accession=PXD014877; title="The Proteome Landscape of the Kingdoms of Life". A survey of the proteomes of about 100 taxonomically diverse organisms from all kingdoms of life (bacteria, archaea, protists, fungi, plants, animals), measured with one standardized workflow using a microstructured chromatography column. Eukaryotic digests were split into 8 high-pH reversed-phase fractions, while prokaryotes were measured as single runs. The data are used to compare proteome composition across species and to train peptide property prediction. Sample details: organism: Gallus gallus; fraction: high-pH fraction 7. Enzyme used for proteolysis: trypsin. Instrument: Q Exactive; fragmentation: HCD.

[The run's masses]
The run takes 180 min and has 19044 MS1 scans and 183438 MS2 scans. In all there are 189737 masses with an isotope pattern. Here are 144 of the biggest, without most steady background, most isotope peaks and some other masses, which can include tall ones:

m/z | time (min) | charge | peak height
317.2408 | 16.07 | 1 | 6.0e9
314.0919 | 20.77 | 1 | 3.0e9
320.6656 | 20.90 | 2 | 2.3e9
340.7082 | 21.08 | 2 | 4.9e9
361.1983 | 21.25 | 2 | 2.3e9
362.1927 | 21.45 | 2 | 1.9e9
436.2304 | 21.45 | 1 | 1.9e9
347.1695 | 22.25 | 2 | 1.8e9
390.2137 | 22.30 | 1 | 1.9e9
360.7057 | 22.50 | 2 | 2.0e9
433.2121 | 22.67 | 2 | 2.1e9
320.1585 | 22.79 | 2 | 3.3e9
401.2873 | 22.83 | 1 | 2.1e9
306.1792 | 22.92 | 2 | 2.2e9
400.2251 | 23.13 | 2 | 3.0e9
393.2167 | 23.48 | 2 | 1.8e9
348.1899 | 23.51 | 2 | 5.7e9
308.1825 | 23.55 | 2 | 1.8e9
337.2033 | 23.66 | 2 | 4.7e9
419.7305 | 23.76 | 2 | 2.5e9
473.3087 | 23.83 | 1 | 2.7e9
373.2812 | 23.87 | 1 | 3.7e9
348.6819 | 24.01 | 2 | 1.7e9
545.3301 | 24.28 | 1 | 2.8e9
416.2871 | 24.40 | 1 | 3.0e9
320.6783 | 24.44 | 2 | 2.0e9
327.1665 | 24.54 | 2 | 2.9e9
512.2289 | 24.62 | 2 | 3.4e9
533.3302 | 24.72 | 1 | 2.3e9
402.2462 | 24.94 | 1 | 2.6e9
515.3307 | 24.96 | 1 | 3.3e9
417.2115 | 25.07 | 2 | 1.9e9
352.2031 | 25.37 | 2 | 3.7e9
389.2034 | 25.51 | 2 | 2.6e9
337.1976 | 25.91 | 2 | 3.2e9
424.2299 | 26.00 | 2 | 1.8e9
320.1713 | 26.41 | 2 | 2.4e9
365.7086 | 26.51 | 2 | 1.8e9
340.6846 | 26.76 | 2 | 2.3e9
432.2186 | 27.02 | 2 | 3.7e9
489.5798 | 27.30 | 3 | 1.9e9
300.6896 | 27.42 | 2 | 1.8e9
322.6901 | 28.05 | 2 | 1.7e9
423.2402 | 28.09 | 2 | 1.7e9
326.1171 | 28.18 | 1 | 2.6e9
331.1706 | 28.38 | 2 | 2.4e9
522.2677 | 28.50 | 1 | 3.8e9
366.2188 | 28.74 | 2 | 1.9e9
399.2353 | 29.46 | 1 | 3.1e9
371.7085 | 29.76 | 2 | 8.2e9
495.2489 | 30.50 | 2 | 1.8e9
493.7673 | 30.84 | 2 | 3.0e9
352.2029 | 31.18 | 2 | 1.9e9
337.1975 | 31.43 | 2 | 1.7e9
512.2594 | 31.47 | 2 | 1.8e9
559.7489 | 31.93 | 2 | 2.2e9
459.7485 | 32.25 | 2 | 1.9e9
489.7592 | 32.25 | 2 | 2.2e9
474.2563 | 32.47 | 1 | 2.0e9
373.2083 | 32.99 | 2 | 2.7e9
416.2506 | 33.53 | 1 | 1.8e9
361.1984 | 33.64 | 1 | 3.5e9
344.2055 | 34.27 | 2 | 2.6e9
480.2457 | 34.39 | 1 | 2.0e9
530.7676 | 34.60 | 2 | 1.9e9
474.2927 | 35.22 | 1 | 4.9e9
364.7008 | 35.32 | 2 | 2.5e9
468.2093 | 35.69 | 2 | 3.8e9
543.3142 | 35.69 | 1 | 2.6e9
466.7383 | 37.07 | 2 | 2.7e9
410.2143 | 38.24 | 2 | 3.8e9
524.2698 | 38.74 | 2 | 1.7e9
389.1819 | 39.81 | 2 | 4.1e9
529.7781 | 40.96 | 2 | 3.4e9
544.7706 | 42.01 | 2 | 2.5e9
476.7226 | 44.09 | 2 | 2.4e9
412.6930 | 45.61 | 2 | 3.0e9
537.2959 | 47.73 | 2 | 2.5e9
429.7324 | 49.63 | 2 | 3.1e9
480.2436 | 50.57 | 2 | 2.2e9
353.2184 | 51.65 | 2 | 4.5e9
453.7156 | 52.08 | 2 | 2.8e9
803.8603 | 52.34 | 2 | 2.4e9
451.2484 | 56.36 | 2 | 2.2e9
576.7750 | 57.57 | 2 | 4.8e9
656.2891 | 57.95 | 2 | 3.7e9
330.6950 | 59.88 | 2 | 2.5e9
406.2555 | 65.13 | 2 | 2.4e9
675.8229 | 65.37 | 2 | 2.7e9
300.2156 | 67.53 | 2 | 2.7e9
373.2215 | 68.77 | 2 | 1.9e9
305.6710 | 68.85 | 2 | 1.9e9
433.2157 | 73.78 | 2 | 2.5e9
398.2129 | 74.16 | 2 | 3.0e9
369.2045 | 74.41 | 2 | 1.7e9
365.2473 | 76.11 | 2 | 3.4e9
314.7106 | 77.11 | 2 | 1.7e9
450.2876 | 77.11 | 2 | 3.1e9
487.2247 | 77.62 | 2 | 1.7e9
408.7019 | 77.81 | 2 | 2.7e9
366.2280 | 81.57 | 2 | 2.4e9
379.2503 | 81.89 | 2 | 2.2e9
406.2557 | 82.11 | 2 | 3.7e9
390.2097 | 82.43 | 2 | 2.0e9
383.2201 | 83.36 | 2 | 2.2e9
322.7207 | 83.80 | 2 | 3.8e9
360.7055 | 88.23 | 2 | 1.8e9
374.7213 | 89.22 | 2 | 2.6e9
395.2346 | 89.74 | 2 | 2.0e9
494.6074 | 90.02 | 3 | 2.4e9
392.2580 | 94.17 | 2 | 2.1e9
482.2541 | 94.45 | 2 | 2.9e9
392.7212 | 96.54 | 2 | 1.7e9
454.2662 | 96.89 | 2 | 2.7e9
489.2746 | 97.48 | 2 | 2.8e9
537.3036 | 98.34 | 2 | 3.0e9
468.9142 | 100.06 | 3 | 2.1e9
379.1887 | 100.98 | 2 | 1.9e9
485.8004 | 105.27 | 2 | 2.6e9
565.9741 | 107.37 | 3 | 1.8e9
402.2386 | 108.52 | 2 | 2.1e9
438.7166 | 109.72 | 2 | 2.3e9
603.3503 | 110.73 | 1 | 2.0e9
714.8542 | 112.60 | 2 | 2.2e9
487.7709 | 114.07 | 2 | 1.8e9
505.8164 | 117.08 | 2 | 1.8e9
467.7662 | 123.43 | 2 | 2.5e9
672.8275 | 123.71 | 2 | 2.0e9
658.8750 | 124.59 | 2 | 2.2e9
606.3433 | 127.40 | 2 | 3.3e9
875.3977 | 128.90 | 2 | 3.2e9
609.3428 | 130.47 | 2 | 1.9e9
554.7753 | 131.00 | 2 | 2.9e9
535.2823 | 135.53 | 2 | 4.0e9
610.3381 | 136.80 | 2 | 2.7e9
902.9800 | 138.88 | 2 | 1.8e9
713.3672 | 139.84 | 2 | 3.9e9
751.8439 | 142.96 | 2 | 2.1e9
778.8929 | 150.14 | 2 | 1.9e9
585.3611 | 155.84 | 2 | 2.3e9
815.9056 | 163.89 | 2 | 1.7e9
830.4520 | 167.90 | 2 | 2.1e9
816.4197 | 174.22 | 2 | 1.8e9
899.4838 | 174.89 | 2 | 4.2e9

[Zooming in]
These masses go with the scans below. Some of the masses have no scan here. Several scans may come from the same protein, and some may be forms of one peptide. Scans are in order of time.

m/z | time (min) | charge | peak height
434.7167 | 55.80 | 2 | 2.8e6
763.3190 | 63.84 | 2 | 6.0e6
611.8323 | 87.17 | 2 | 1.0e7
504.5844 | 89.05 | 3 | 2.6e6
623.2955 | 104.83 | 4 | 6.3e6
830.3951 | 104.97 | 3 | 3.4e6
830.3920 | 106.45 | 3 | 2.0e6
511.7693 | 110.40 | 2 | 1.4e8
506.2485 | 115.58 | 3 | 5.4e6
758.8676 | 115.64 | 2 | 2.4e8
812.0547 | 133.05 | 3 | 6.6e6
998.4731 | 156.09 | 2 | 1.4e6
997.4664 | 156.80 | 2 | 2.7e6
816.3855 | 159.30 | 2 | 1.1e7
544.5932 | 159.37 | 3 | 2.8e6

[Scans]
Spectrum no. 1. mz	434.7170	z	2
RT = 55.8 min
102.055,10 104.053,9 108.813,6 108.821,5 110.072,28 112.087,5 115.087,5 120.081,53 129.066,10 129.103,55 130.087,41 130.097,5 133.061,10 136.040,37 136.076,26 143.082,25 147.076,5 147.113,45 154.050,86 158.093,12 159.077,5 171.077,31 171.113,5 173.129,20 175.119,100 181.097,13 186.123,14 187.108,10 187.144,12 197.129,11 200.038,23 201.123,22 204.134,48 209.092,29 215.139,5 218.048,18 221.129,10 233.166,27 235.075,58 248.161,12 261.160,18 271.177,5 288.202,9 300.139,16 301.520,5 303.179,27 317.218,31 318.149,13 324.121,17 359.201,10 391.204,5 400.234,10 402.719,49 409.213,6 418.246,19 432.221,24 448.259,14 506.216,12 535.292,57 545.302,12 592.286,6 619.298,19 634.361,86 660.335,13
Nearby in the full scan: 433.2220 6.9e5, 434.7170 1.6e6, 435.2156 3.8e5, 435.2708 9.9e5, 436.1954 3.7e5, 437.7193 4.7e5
Peak labels:
  147.113 y1
  204.134 y2
  317.218 y3
  448.259 y4
  535.292 y5
  634.361 y6
  391.204 y7++
  235.075 b2
  129.103 y1-H2O
  130.087 y1-NH3
  186.123 y2-H2O
  187.108 y2-NH3
  359.201 y7-CH4SO++
  171.077 b2-CH4SO
  402.719 prec-CH4SO++
  300.139 int(VSM-H2O)
  318.149 int(VSM)
  104.053 imm(M)
Matches:
  SM(+15.99)VSMLGK 99%
Protein: Ubiquitin associated protein 2 like (UBAP2L, H9L3J8)

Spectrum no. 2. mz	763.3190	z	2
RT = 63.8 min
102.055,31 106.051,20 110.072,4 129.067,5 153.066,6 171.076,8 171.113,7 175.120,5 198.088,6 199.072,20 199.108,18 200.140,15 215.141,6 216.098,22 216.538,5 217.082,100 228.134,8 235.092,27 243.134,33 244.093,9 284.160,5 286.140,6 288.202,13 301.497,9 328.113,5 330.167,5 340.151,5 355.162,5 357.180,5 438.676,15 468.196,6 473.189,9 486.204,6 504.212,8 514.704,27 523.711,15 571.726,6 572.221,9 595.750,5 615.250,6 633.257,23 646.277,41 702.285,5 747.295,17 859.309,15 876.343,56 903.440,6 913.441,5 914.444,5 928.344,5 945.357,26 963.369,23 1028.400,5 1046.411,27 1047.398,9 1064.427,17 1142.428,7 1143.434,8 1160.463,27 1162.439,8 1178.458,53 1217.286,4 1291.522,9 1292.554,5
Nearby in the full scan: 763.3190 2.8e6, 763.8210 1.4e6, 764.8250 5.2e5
Peak labels:
  106.051 y1
  235.092 y2
  199.108 b2
  286.140 b3
  504.212 b5
  633.257 b6
  747.295 b7
  876.343 b8
  963.369 b9
  1064.427 b10
  1178.458 b11
  1291.522 b12
  217.082 y2-H2O
  330.167 y3-H2O
  355.162 b4-H2O
  486.204 b5-H2O
  615.250 b6-H2O
  859.309 b8-NH3
  945.357 b9-H2O
  1046.411 b10-H2O
  1047.398 b10-NH3
  1160.463 b11-H2O
  171.113 a2
  198.088 int(TN-H2O)
  200.140 int(NL-CO)
  215.141 int(LE-CO)
  216.098 int(TN)
  228.134 int(NL)
  243.134 int(LE)
  244.093 int(EN)
  102.055 imm(E)
Matches:
  TPSSMENESTNLES 99%
Protein: Ubiquitin associated protein 2 like (UBAP2L, H9L3J8)

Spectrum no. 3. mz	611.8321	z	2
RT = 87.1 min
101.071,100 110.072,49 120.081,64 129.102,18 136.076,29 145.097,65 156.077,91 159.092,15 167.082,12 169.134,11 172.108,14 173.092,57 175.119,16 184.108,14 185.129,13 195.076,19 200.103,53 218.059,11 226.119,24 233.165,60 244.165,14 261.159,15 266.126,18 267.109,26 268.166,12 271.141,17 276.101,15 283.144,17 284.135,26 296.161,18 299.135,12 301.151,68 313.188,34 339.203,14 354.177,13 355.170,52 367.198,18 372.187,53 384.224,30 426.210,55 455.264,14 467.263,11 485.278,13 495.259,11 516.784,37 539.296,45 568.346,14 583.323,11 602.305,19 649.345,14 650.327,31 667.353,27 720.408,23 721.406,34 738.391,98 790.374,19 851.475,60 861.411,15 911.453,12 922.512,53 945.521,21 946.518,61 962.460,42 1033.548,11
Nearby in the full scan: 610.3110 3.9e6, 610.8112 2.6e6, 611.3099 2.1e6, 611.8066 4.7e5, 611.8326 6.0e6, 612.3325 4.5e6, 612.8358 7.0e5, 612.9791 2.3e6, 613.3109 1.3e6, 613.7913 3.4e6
Peak labels:
  156.077 y1
  284.135 y2
  355.170 y3
  426.210 y4
  539.296 y5
  667.353 y6
  738.391 y7
  851.475 y8
  922.512 y9
  173.092 b2
  301.151 b3
  372.187 b4
  266.126 y2-H2O
  267.109 y2-NH3
  650.327 y6-NH3
  1033.548 y10-NH3
  283.144 b3-H2O
  354.177 b4-H2O
  467.263 b5-H2O
  145.097 a2
  172.108 int(AQ-CO)
  185.129 int(AL)
  200.103 int(AQ)
  271.141 int(AQA)
  313.188 int(QAL)
  384.224 int(AQAL)
  101.071 imm(Q)
  110.072 imm(H)
Matches:
  TAQALAQLAAQH 99%
Protein: Ubiquitin associated protein 2 like (UBAP2L, H9L3J8)

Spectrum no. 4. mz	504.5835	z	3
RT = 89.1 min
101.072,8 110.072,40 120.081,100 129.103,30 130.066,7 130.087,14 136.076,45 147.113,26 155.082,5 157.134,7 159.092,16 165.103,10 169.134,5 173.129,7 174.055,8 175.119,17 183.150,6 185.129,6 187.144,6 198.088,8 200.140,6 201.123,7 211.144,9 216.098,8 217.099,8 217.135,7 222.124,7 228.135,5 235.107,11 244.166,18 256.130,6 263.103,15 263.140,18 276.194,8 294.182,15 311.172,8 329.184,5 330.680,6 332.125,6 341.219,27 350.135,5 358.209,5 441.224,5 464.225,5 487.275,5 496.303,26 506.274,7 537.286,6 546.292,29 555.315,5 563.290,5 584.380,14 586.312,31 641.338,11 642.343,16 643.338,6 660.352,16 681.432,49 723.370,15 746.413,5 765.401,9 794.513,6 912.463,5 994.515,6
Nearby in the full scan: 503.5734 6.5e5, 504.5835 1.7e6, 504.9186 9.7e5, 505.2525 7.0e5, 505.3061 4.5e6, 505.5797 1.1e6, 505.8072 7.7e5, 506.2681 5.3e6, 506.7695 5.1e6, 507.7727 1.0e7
Peak labels:
  175.119 y1
  586.312 y5
  723.370 y6
  994.515 y9
  546.292 y10++
  263.103 b2
  350.135 b3
  537.286 y10-H2O++
  332.125 b3-H2O
  235.107 a2
  256.130 int(SAP)
  506.274 int(PGTIH)
  110.072 imm(H)
  120.081 imm(F)
  159.092 imm(W)
Matches:
  FDSAPGTIHPGAWR 95%
Protein: Ubiquitin associated protein 2 like (UBAP2L, H9L3J8)
Probable second peptide in the scan: QSLPPGLAVK, charge 2, m/z 505.31; its peaks: y1 147.113, b2 216.098, b3 329.184, y6 584.380, y7 681.432, y8 794.513

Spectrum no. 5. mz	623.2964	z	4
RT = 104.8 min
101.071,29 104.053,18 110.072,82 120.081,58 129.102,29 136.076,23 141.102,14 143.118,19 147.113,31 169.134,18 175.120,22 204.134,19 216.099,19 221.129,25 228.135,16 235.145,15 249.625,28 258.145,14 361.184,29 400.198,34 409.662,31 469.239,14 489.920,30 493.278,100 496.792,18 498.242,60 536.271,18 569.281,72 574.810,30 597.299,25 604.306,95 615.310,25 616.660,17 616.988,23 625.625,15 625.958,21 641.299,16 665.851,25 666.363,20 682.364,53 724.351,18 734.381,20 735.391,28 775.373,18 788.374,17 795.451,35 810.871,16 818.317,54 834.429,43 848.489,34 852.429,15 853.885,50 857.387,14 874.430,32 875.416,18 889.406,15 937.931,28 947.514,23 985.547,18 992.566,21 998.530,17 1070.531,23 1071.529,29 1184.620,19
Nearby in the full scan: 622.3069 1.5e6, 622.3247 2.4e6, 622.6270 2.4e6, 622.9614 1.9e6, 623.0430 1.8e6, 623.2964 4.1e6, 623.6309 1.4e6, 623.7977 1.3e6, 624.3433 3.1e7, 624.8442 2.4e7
Peak labels:
  147.113 y1
  204.134 y2
  852.429 y8
  724.351 y13++
  853.885 y16++
  889.406 y17++
  937.931 y18++
  625.625 y18+++
  216.099 b2
  615.310 b6
  129.102 y1-H2O
  834.429 y8-H2O
  469.239 b5-H2O
  597.299 b6-H2O
  101.071 a1
  104.053 imm(M)
  110.072 imm(H)
  120.081 imm(F)
  625.958 y18+++ 13C
Matches:
  QSAISQPASGN(+0.98)SFSHHSMVSMLGK at M+1 70%
Protein: Ubiquitin associated protein 2 like (UBAP2L, H9L3J8), if the peptide is right

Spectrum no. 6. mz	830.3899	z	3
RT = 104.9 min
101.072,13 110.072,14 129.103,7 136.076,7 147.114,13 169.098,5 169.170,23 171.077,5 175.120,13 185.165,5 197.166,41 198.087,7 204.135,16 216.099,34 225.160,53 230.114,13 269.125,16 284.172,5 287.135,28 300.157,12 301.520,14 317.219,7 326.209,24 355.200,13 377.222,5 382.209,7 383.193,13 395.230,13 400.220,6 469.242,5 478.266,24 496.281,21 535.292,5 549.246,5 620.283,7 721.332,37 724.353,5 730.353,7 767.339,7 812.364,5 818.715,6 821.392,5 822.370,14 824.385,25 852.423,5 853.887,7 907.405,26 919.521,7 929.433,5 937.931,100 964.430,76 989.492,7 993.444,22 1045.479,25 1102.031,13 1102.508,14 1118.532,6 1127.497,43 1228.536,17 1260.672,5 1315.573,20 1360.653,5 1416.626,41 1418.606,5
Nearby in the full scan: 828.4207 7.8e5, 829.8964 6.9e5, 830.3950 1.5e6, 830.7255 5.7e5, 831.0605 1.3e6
Compared with scan 1, the neutral mass is about 1620.73 Da heavier. The peaks in common include scan 1's y1, y2, y3 and y5.
Peak labels:
  147.114 y1
  204.135 y2
  317.219 y3
  535.292 y5
  989.492 y9
  1360.653 y12
  724.353 y13++
  853.887 y16++
  937.931 y18++
  1045.479 y20++
  216.099 b2
  287.135 b3
  400.220 b4
  129.103 y1-H2O
  993.444 y19-NH3++
  198.087 b2-H2O
  269.125 b3-H2O
  382.209 b4-H2O
  383.193 b4-NH3
  469.242 b5-H2O
  101.072 a1
  824.385 prec-H2O+++
  110.072 imm(H)
Matches:
  QSAISQPASGN(+0.98)SFSHHSMVSMLGK 95%
Protein: Ubiquitin associated protein 2 like (UBAP2L, H9L3J8)

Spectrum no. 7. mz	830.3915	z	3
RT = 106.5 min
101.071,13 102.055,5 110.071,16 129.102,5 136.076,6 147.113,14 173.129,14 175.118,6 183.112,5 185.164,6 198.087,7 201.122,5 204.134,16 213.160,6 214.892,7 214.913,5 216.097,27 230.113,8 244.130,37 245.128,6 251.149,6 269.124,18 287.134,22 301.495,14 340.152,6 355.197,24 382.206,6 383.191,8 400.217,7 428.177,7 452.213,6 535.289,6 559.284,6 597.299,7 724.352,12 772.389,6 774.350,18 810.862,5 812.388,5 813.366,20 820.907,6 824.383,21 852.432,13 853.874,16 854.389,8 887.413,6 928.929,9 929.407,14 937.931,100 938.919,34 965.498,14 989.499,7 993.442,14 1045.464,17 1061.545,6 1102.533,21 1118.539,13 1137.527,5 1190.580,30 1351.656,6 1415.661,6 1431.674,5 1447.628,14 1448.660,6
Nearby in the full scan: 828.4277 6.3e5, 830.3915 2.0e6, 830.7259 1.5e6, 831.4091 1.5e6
Same precursor as scan 6, but 2 min later. Recurring here: scan 6's y1, y2, y5, y9, y13++, y16++, y18++ and y20++.
Peak labels:
  147.113 y1
  204.134 y2
  535.289 y5
  852.432 y8
  989.499 y9
  724.352 y13++
  853.874 y16++
  937.931 y18++
  1045.464 y20++
  1137.527 y22++
  216.097 b2
  287.134 b3
  400.217 b4
  129.102 y1-H2O
  928.929 y18-H2O++
  929.407 y18-NH3++
  993.442 y19-NH3++
  198.087 b2-H2O
  269.124 b3-H2O
  382.206 b4-H2O
  383.191 b4-NH3
  597.299 b6-H2O
  810.862 b16-NH3++
  101.071 a1
  824.383 prec-H2O+++
  173.129 int(IS-CO)
  183.112 int(IS-H2O)
  201.122 int(IS)
  428.177 int(PASGN(+0.98))
  110.071 imm(H)
Matches:
  QSAISQPASGN(+0.98)SFSHHSMVSMLGK 70%
Protein: Ubiquitin associated protein 2 like (UBAP2L, H9L3J8), if the peptide is right

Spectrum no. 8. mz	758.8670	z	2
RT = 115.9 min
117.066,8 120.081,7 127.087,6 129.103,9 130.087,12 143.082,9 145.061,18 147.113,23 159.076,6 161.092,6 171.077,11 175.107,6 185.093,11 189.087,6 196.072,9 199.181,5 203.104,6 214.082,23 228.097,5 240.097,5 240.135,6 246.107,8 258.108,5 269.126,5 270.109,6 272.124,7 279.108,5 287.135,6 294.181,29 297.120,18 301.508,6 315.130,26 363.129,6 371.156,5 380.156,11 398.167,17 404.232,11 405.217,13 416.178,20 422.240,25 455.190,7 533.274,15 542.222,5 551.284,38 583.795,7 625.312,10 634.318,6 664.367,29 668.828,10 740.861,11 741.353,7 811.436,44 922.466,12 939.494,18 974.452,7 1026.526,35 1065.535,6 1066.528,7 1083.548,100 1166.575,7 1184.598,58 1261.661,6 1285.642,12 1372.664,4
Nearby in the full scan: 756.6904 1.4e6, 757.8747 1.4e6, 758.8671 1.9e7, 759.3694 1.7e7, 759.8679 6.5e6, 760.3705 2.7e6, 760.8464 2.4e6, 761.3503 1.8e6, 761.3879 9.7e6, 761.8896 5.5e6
Peak labels:
  147.113 y1
  294.181 y2
  422.240 y3
  551.284 y4
  664.367 y5
  811.436 y6
  939.494 y7
  1026.526 y8
  1083.548 y9
  1184.598 y10
  1285.642 y11
  1372.664 y12
  145.061 b2
  129.103 y1-H2O
  130.087 y1-NH3
  404.232 y3-H2O
  405.217 y3-NH3
  533.274 y4-H2O
  922.466 y7-NH3
  1065.535 y9-H2O
  1066.528 y9-NH3
  1166.575 y10-H2O
  583.795 y10-H2O++
  634.318 y11-H2O++
  214.082 b3-H2O
  315.130 b4-H2O
  416.178 b5-H2O
  117.066 a2
  159.076 int(TG)
  161.092 int(ST-CO)
  171.077 int(ST-H2O)
  175.107 int(TT-CO)
  185.093 int(TT-H2O)
  189.087 int(ST)
  203.104 int(TT)
  228.097 int(TGS-H2O)
  240.097 int(EQ-H2O)
  246.107 int(TGS)
  258.108 int(EQ)
  120.081 imm(F)
Matches:
  GSSTTGSQFLEQFK 99%
Protein: Ubiquitin associated protein 2 like (UBAP2L, H9L3J8)

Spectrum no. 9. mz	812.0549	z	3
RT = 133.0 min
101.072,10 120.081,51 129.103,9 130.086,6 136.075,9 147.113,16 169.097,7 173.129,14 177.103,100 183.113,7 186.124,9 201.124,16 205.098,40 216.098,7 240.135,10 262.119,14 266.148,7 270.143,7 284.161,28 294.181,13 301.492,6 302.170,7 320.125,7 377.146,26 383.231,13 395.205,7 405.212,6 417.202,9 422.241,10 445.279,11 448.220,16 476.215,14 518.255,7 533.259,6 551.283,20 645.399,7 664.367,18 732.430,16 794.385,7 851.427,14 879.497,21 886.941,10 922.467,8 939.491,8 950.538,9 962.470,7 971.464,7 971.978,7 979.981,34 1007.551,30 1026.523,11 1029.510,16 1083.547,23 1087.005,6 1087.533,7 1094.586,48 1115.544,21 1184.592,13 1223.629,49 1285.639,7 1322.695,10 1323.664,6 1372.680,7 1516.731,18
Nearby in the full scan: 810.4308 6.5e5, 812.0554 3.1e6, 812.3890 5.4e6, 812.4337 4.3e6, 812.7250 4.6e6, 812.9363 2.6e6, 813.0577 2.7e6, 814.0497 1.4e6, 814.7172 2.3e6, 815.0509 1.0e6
Against scan 8, this peptide measures about 917.42 Da heavier. The peaks in common include scan 8's y4, y5, y7, y8, y9, y10, y11 and y12.
Peak labels:
  147.113 y1
  294.181 y2
  422.241 y3
  551.283 y4
  664.367 y5
  939.491 y7
  1026.523 y8
  1083.547 y9
  1184.592 y10
  1285.639 y11
  1372.680 y12
  1516.731 y14
  851.427 y15++
  886.941 y16++
  979.981 y18++
  1029.510 y19++
  1115.544 y21++
  205.098 b2
  262.119 b3
  377.146 b4
  476.215 b5
  129.103 y1-H2O
  130.086 y1-NH3
  405.212 y3-NH3
  922.467 y7-NH3
  971.464 y18-NH3++
  177.103 a2
  448.220 a5
  216.098 int(SQ)
  320.125 int(FGD)
  101.072 imm(Q)
  120.081 imm(F)
Matches:
  GFGDVGEAK(+57.02)GSSTTGSQFLEQFK 75%
Protein: Ubiquitin associated protein 2 like (UBAP2L, H9L3J8), if the peptide is right

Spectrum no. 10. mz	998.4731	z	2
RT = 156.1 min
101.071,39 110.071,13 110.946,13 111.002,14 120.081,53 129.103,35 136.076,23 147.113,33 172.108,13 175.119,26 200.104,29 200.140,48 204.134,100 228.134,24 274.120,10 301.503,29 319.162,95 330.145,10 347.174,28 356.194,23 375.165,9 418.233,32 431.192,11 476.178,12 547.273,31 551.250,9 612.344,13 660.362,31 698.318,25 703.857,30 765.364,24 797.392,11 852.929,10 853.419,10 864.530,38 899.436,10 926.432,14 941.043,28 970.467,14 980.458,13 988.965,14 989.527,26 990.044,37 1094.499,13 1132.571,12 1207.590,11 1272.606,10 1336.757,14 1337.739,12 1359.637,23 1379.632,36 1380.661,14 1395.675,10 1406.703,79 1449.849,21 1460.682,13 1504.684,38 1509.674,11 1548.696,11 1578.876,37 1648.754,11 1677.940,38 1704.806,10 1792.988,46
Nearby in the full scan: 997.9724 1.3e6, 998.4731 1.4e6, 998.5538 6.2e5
Peak labels:
  147.113 y1
  551.250 y4
  698.318 y5
  797.392 y6
  926.432 y7
  200.104 b2
  347.174 b3
  129.103 y1-H2O
  330.145 b3-NH3
  431.192 b4-NH3
  101.071 a1
  172.108 a2
  988.965 prec-NH3++
  120.081 imm(F)
Matches:
  QAFTSTSTMIEVFM(+15.99)QEK at M+2 85%
Protein: Ubiquitin associated protein 2 like (UBAP2L, H9L3J8)

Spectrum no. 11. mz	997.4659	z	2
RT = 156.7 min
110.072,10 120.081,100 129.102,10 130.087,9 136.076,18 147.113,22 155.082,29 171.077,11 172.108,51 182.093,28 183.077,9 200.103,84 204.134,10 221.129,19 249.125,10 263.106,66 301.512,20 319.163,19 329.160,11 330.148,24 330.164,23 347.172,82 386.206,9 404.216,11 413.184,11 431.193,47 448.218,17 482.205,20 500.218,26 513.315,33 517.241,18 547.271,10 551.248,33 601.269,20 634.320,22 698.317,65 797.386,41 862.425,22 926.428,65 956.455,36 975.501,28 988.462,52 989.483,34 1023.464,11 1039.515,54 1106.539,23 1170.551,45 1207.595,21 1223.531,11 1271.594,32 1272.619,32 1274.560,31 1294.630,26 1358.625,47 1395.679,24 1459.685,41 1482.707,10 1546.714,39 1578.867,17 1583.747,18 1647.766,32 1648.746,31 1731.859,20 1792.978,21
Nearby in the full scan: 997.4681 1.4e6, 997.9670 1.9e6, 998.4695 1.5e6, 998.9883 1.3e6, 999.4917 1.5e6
Peak labels:
  147.113 y1
  404.216 y3
  551.248 y4
  698.317 y5
  797.386 y6
  926.428 y7
  1039.515 y8
  1170.551 y9
  1271.594 y10
  1358.625 y11
  1459.685 y12
  1546.714 y13
  1647.766 y14
  200.103 b2
  347.172 b3
  448.218 b4
  129.102 y1-H2O
  130.087 y1-NH3
  386.206 y3-H2O
  634.320 y5-CH4SO
  862.425 y7-CH4SO
  1207.595 y10-CH4SO
  1294.630 y11-CH4SO
  1395.679 y12-CH4SO
  1482.707 y13-CH4SO
  182.093 b2-H2O
  183.077 b2-NH3
  329.160 b3-H2O
  330.148 b3-NH3
  431.193 b4-NH3
  517.241 b5-H2O
  172.108 a2
  988.462 prec-H2O++
  221.129 int(FT-CO)
  249.125 int(FT)
  120.081 imm(F)
Matches:
  QAFTSTSTMIEVFM(+15.99)QEK 99%
Protein: Ubiquitin associated protein 2 like (UBAP2L, H9L3J8)

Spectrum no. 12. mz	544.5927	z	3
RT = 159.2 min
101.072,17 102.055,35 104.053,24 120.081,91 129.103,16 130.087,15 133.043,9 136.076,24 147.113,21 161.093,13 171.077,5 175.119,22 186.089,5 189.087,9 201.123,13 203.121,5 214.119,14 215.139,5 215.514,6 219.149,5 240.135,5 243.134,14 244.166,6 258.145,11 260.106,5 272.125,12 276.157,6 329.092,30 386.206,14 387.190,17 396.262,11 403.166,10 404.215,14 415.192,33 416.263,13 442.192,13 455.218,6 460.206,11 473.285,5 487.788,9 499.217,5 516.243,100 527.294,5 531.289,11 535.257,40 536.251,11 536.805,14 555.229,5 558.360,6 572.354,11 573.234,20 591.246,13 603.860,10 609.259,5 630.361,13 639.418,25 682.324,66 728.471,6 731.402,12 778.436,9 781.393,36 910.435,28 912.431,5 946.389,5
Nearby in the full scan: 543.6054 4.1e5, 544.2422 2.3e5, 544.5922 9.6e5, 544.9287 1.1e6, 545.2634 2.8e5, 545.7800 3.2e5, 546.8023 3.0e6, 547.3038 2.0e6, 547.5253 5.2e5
Peak labels:
  147.113 y1
  276.157 y2
  404.215 y3
  535.257 y4
  682.324 y5
  781.393 y6
  910.435 y7
  189.087 b2
  609.259 b6
  129.103 y1-H2O
  130.087 y1-NH3
  258.145 y2-H2O
  386.206 y3-H2O
  387.190 y3-NH3
  171.077 b2-H2O
  272.125 b3-H2O
  460.206 b5-H2O
  591.246 b6-H2O
  161.093 a2
  215.139 int(IE-CO)
  243.134 int(IE)
  260.106 int(MQ)
  101.072 imm(Q)
  102.055 imm(E)
  104.053 imm(M)
  120.081 imm(F)
Matches:
  TSTSTMIEVFMQEK 99%
Protein: Ubiquitin associated protein 2 like (UBAP2L, H9L3J8)

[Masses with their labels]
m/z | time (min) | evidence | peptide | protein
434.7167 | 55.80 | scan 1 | SM(+15.99)VSMLGK | UBAP2L
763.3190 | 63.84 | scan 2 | TPSSMENESTNLES | UBAP2L
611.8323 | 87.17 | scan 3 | TAQALAQLAAQH | UBAP2L
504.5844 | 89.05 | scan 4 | FDSAPGTIHPGAWR | UBAP2L
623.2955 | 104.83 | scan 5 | QSAISQPASGN(+0.98)SFSHHSMVSMLGK at M+1 (uncertain) | UBAP2L, if the peptide is right
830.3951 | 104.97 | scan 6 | QSAISQPASGN(+0.98)SFSHHSMVSMLGK | UBAP2L
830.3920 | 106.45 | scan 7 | QSAISQPASGN(+0.98)SFSHHSMVSMLGK (uncertain) | UBAP2L, if the peptide is right
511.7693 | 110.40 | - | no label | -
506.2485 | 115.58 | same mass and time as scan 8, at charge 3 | GSSTTGSQFLEQFK | UBAP2L
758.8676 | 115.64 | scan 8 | GSSTTGSQFLEQFK | UBAP2L
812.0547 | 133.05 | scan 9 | GFGDVGEAK(+57.02)GSSTTGSQFLEQFK (uncertain) | UBAP2L, if the peptide is right
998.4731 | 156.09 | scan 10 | QAFTSTSTMIEVFM(+15.99)QEK at M+2 | UBAP2L
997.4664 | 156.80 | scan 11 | QAFTSTSTMIEVFM(+15.99)QEK | UBAP2L
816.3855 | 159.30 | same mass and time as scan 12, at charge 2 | TSTSTMIEVFMQEK | UBAP2L
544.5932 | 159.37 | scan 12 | TSTSTMIEVFMQEK | UBAP2L

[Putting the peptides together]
- Scans 1, 2, 3, 4, 6, 8, 10, 11 and 12: 8 peptides of Ubiquitin associated protein 2 like (UBAP2L, H9L3J8). These scans cover residues 250-263, 316-329, 346-369, 379-404 and 448-464 of its 1113 residues. Scans 5, 7 and 9 may belong here too.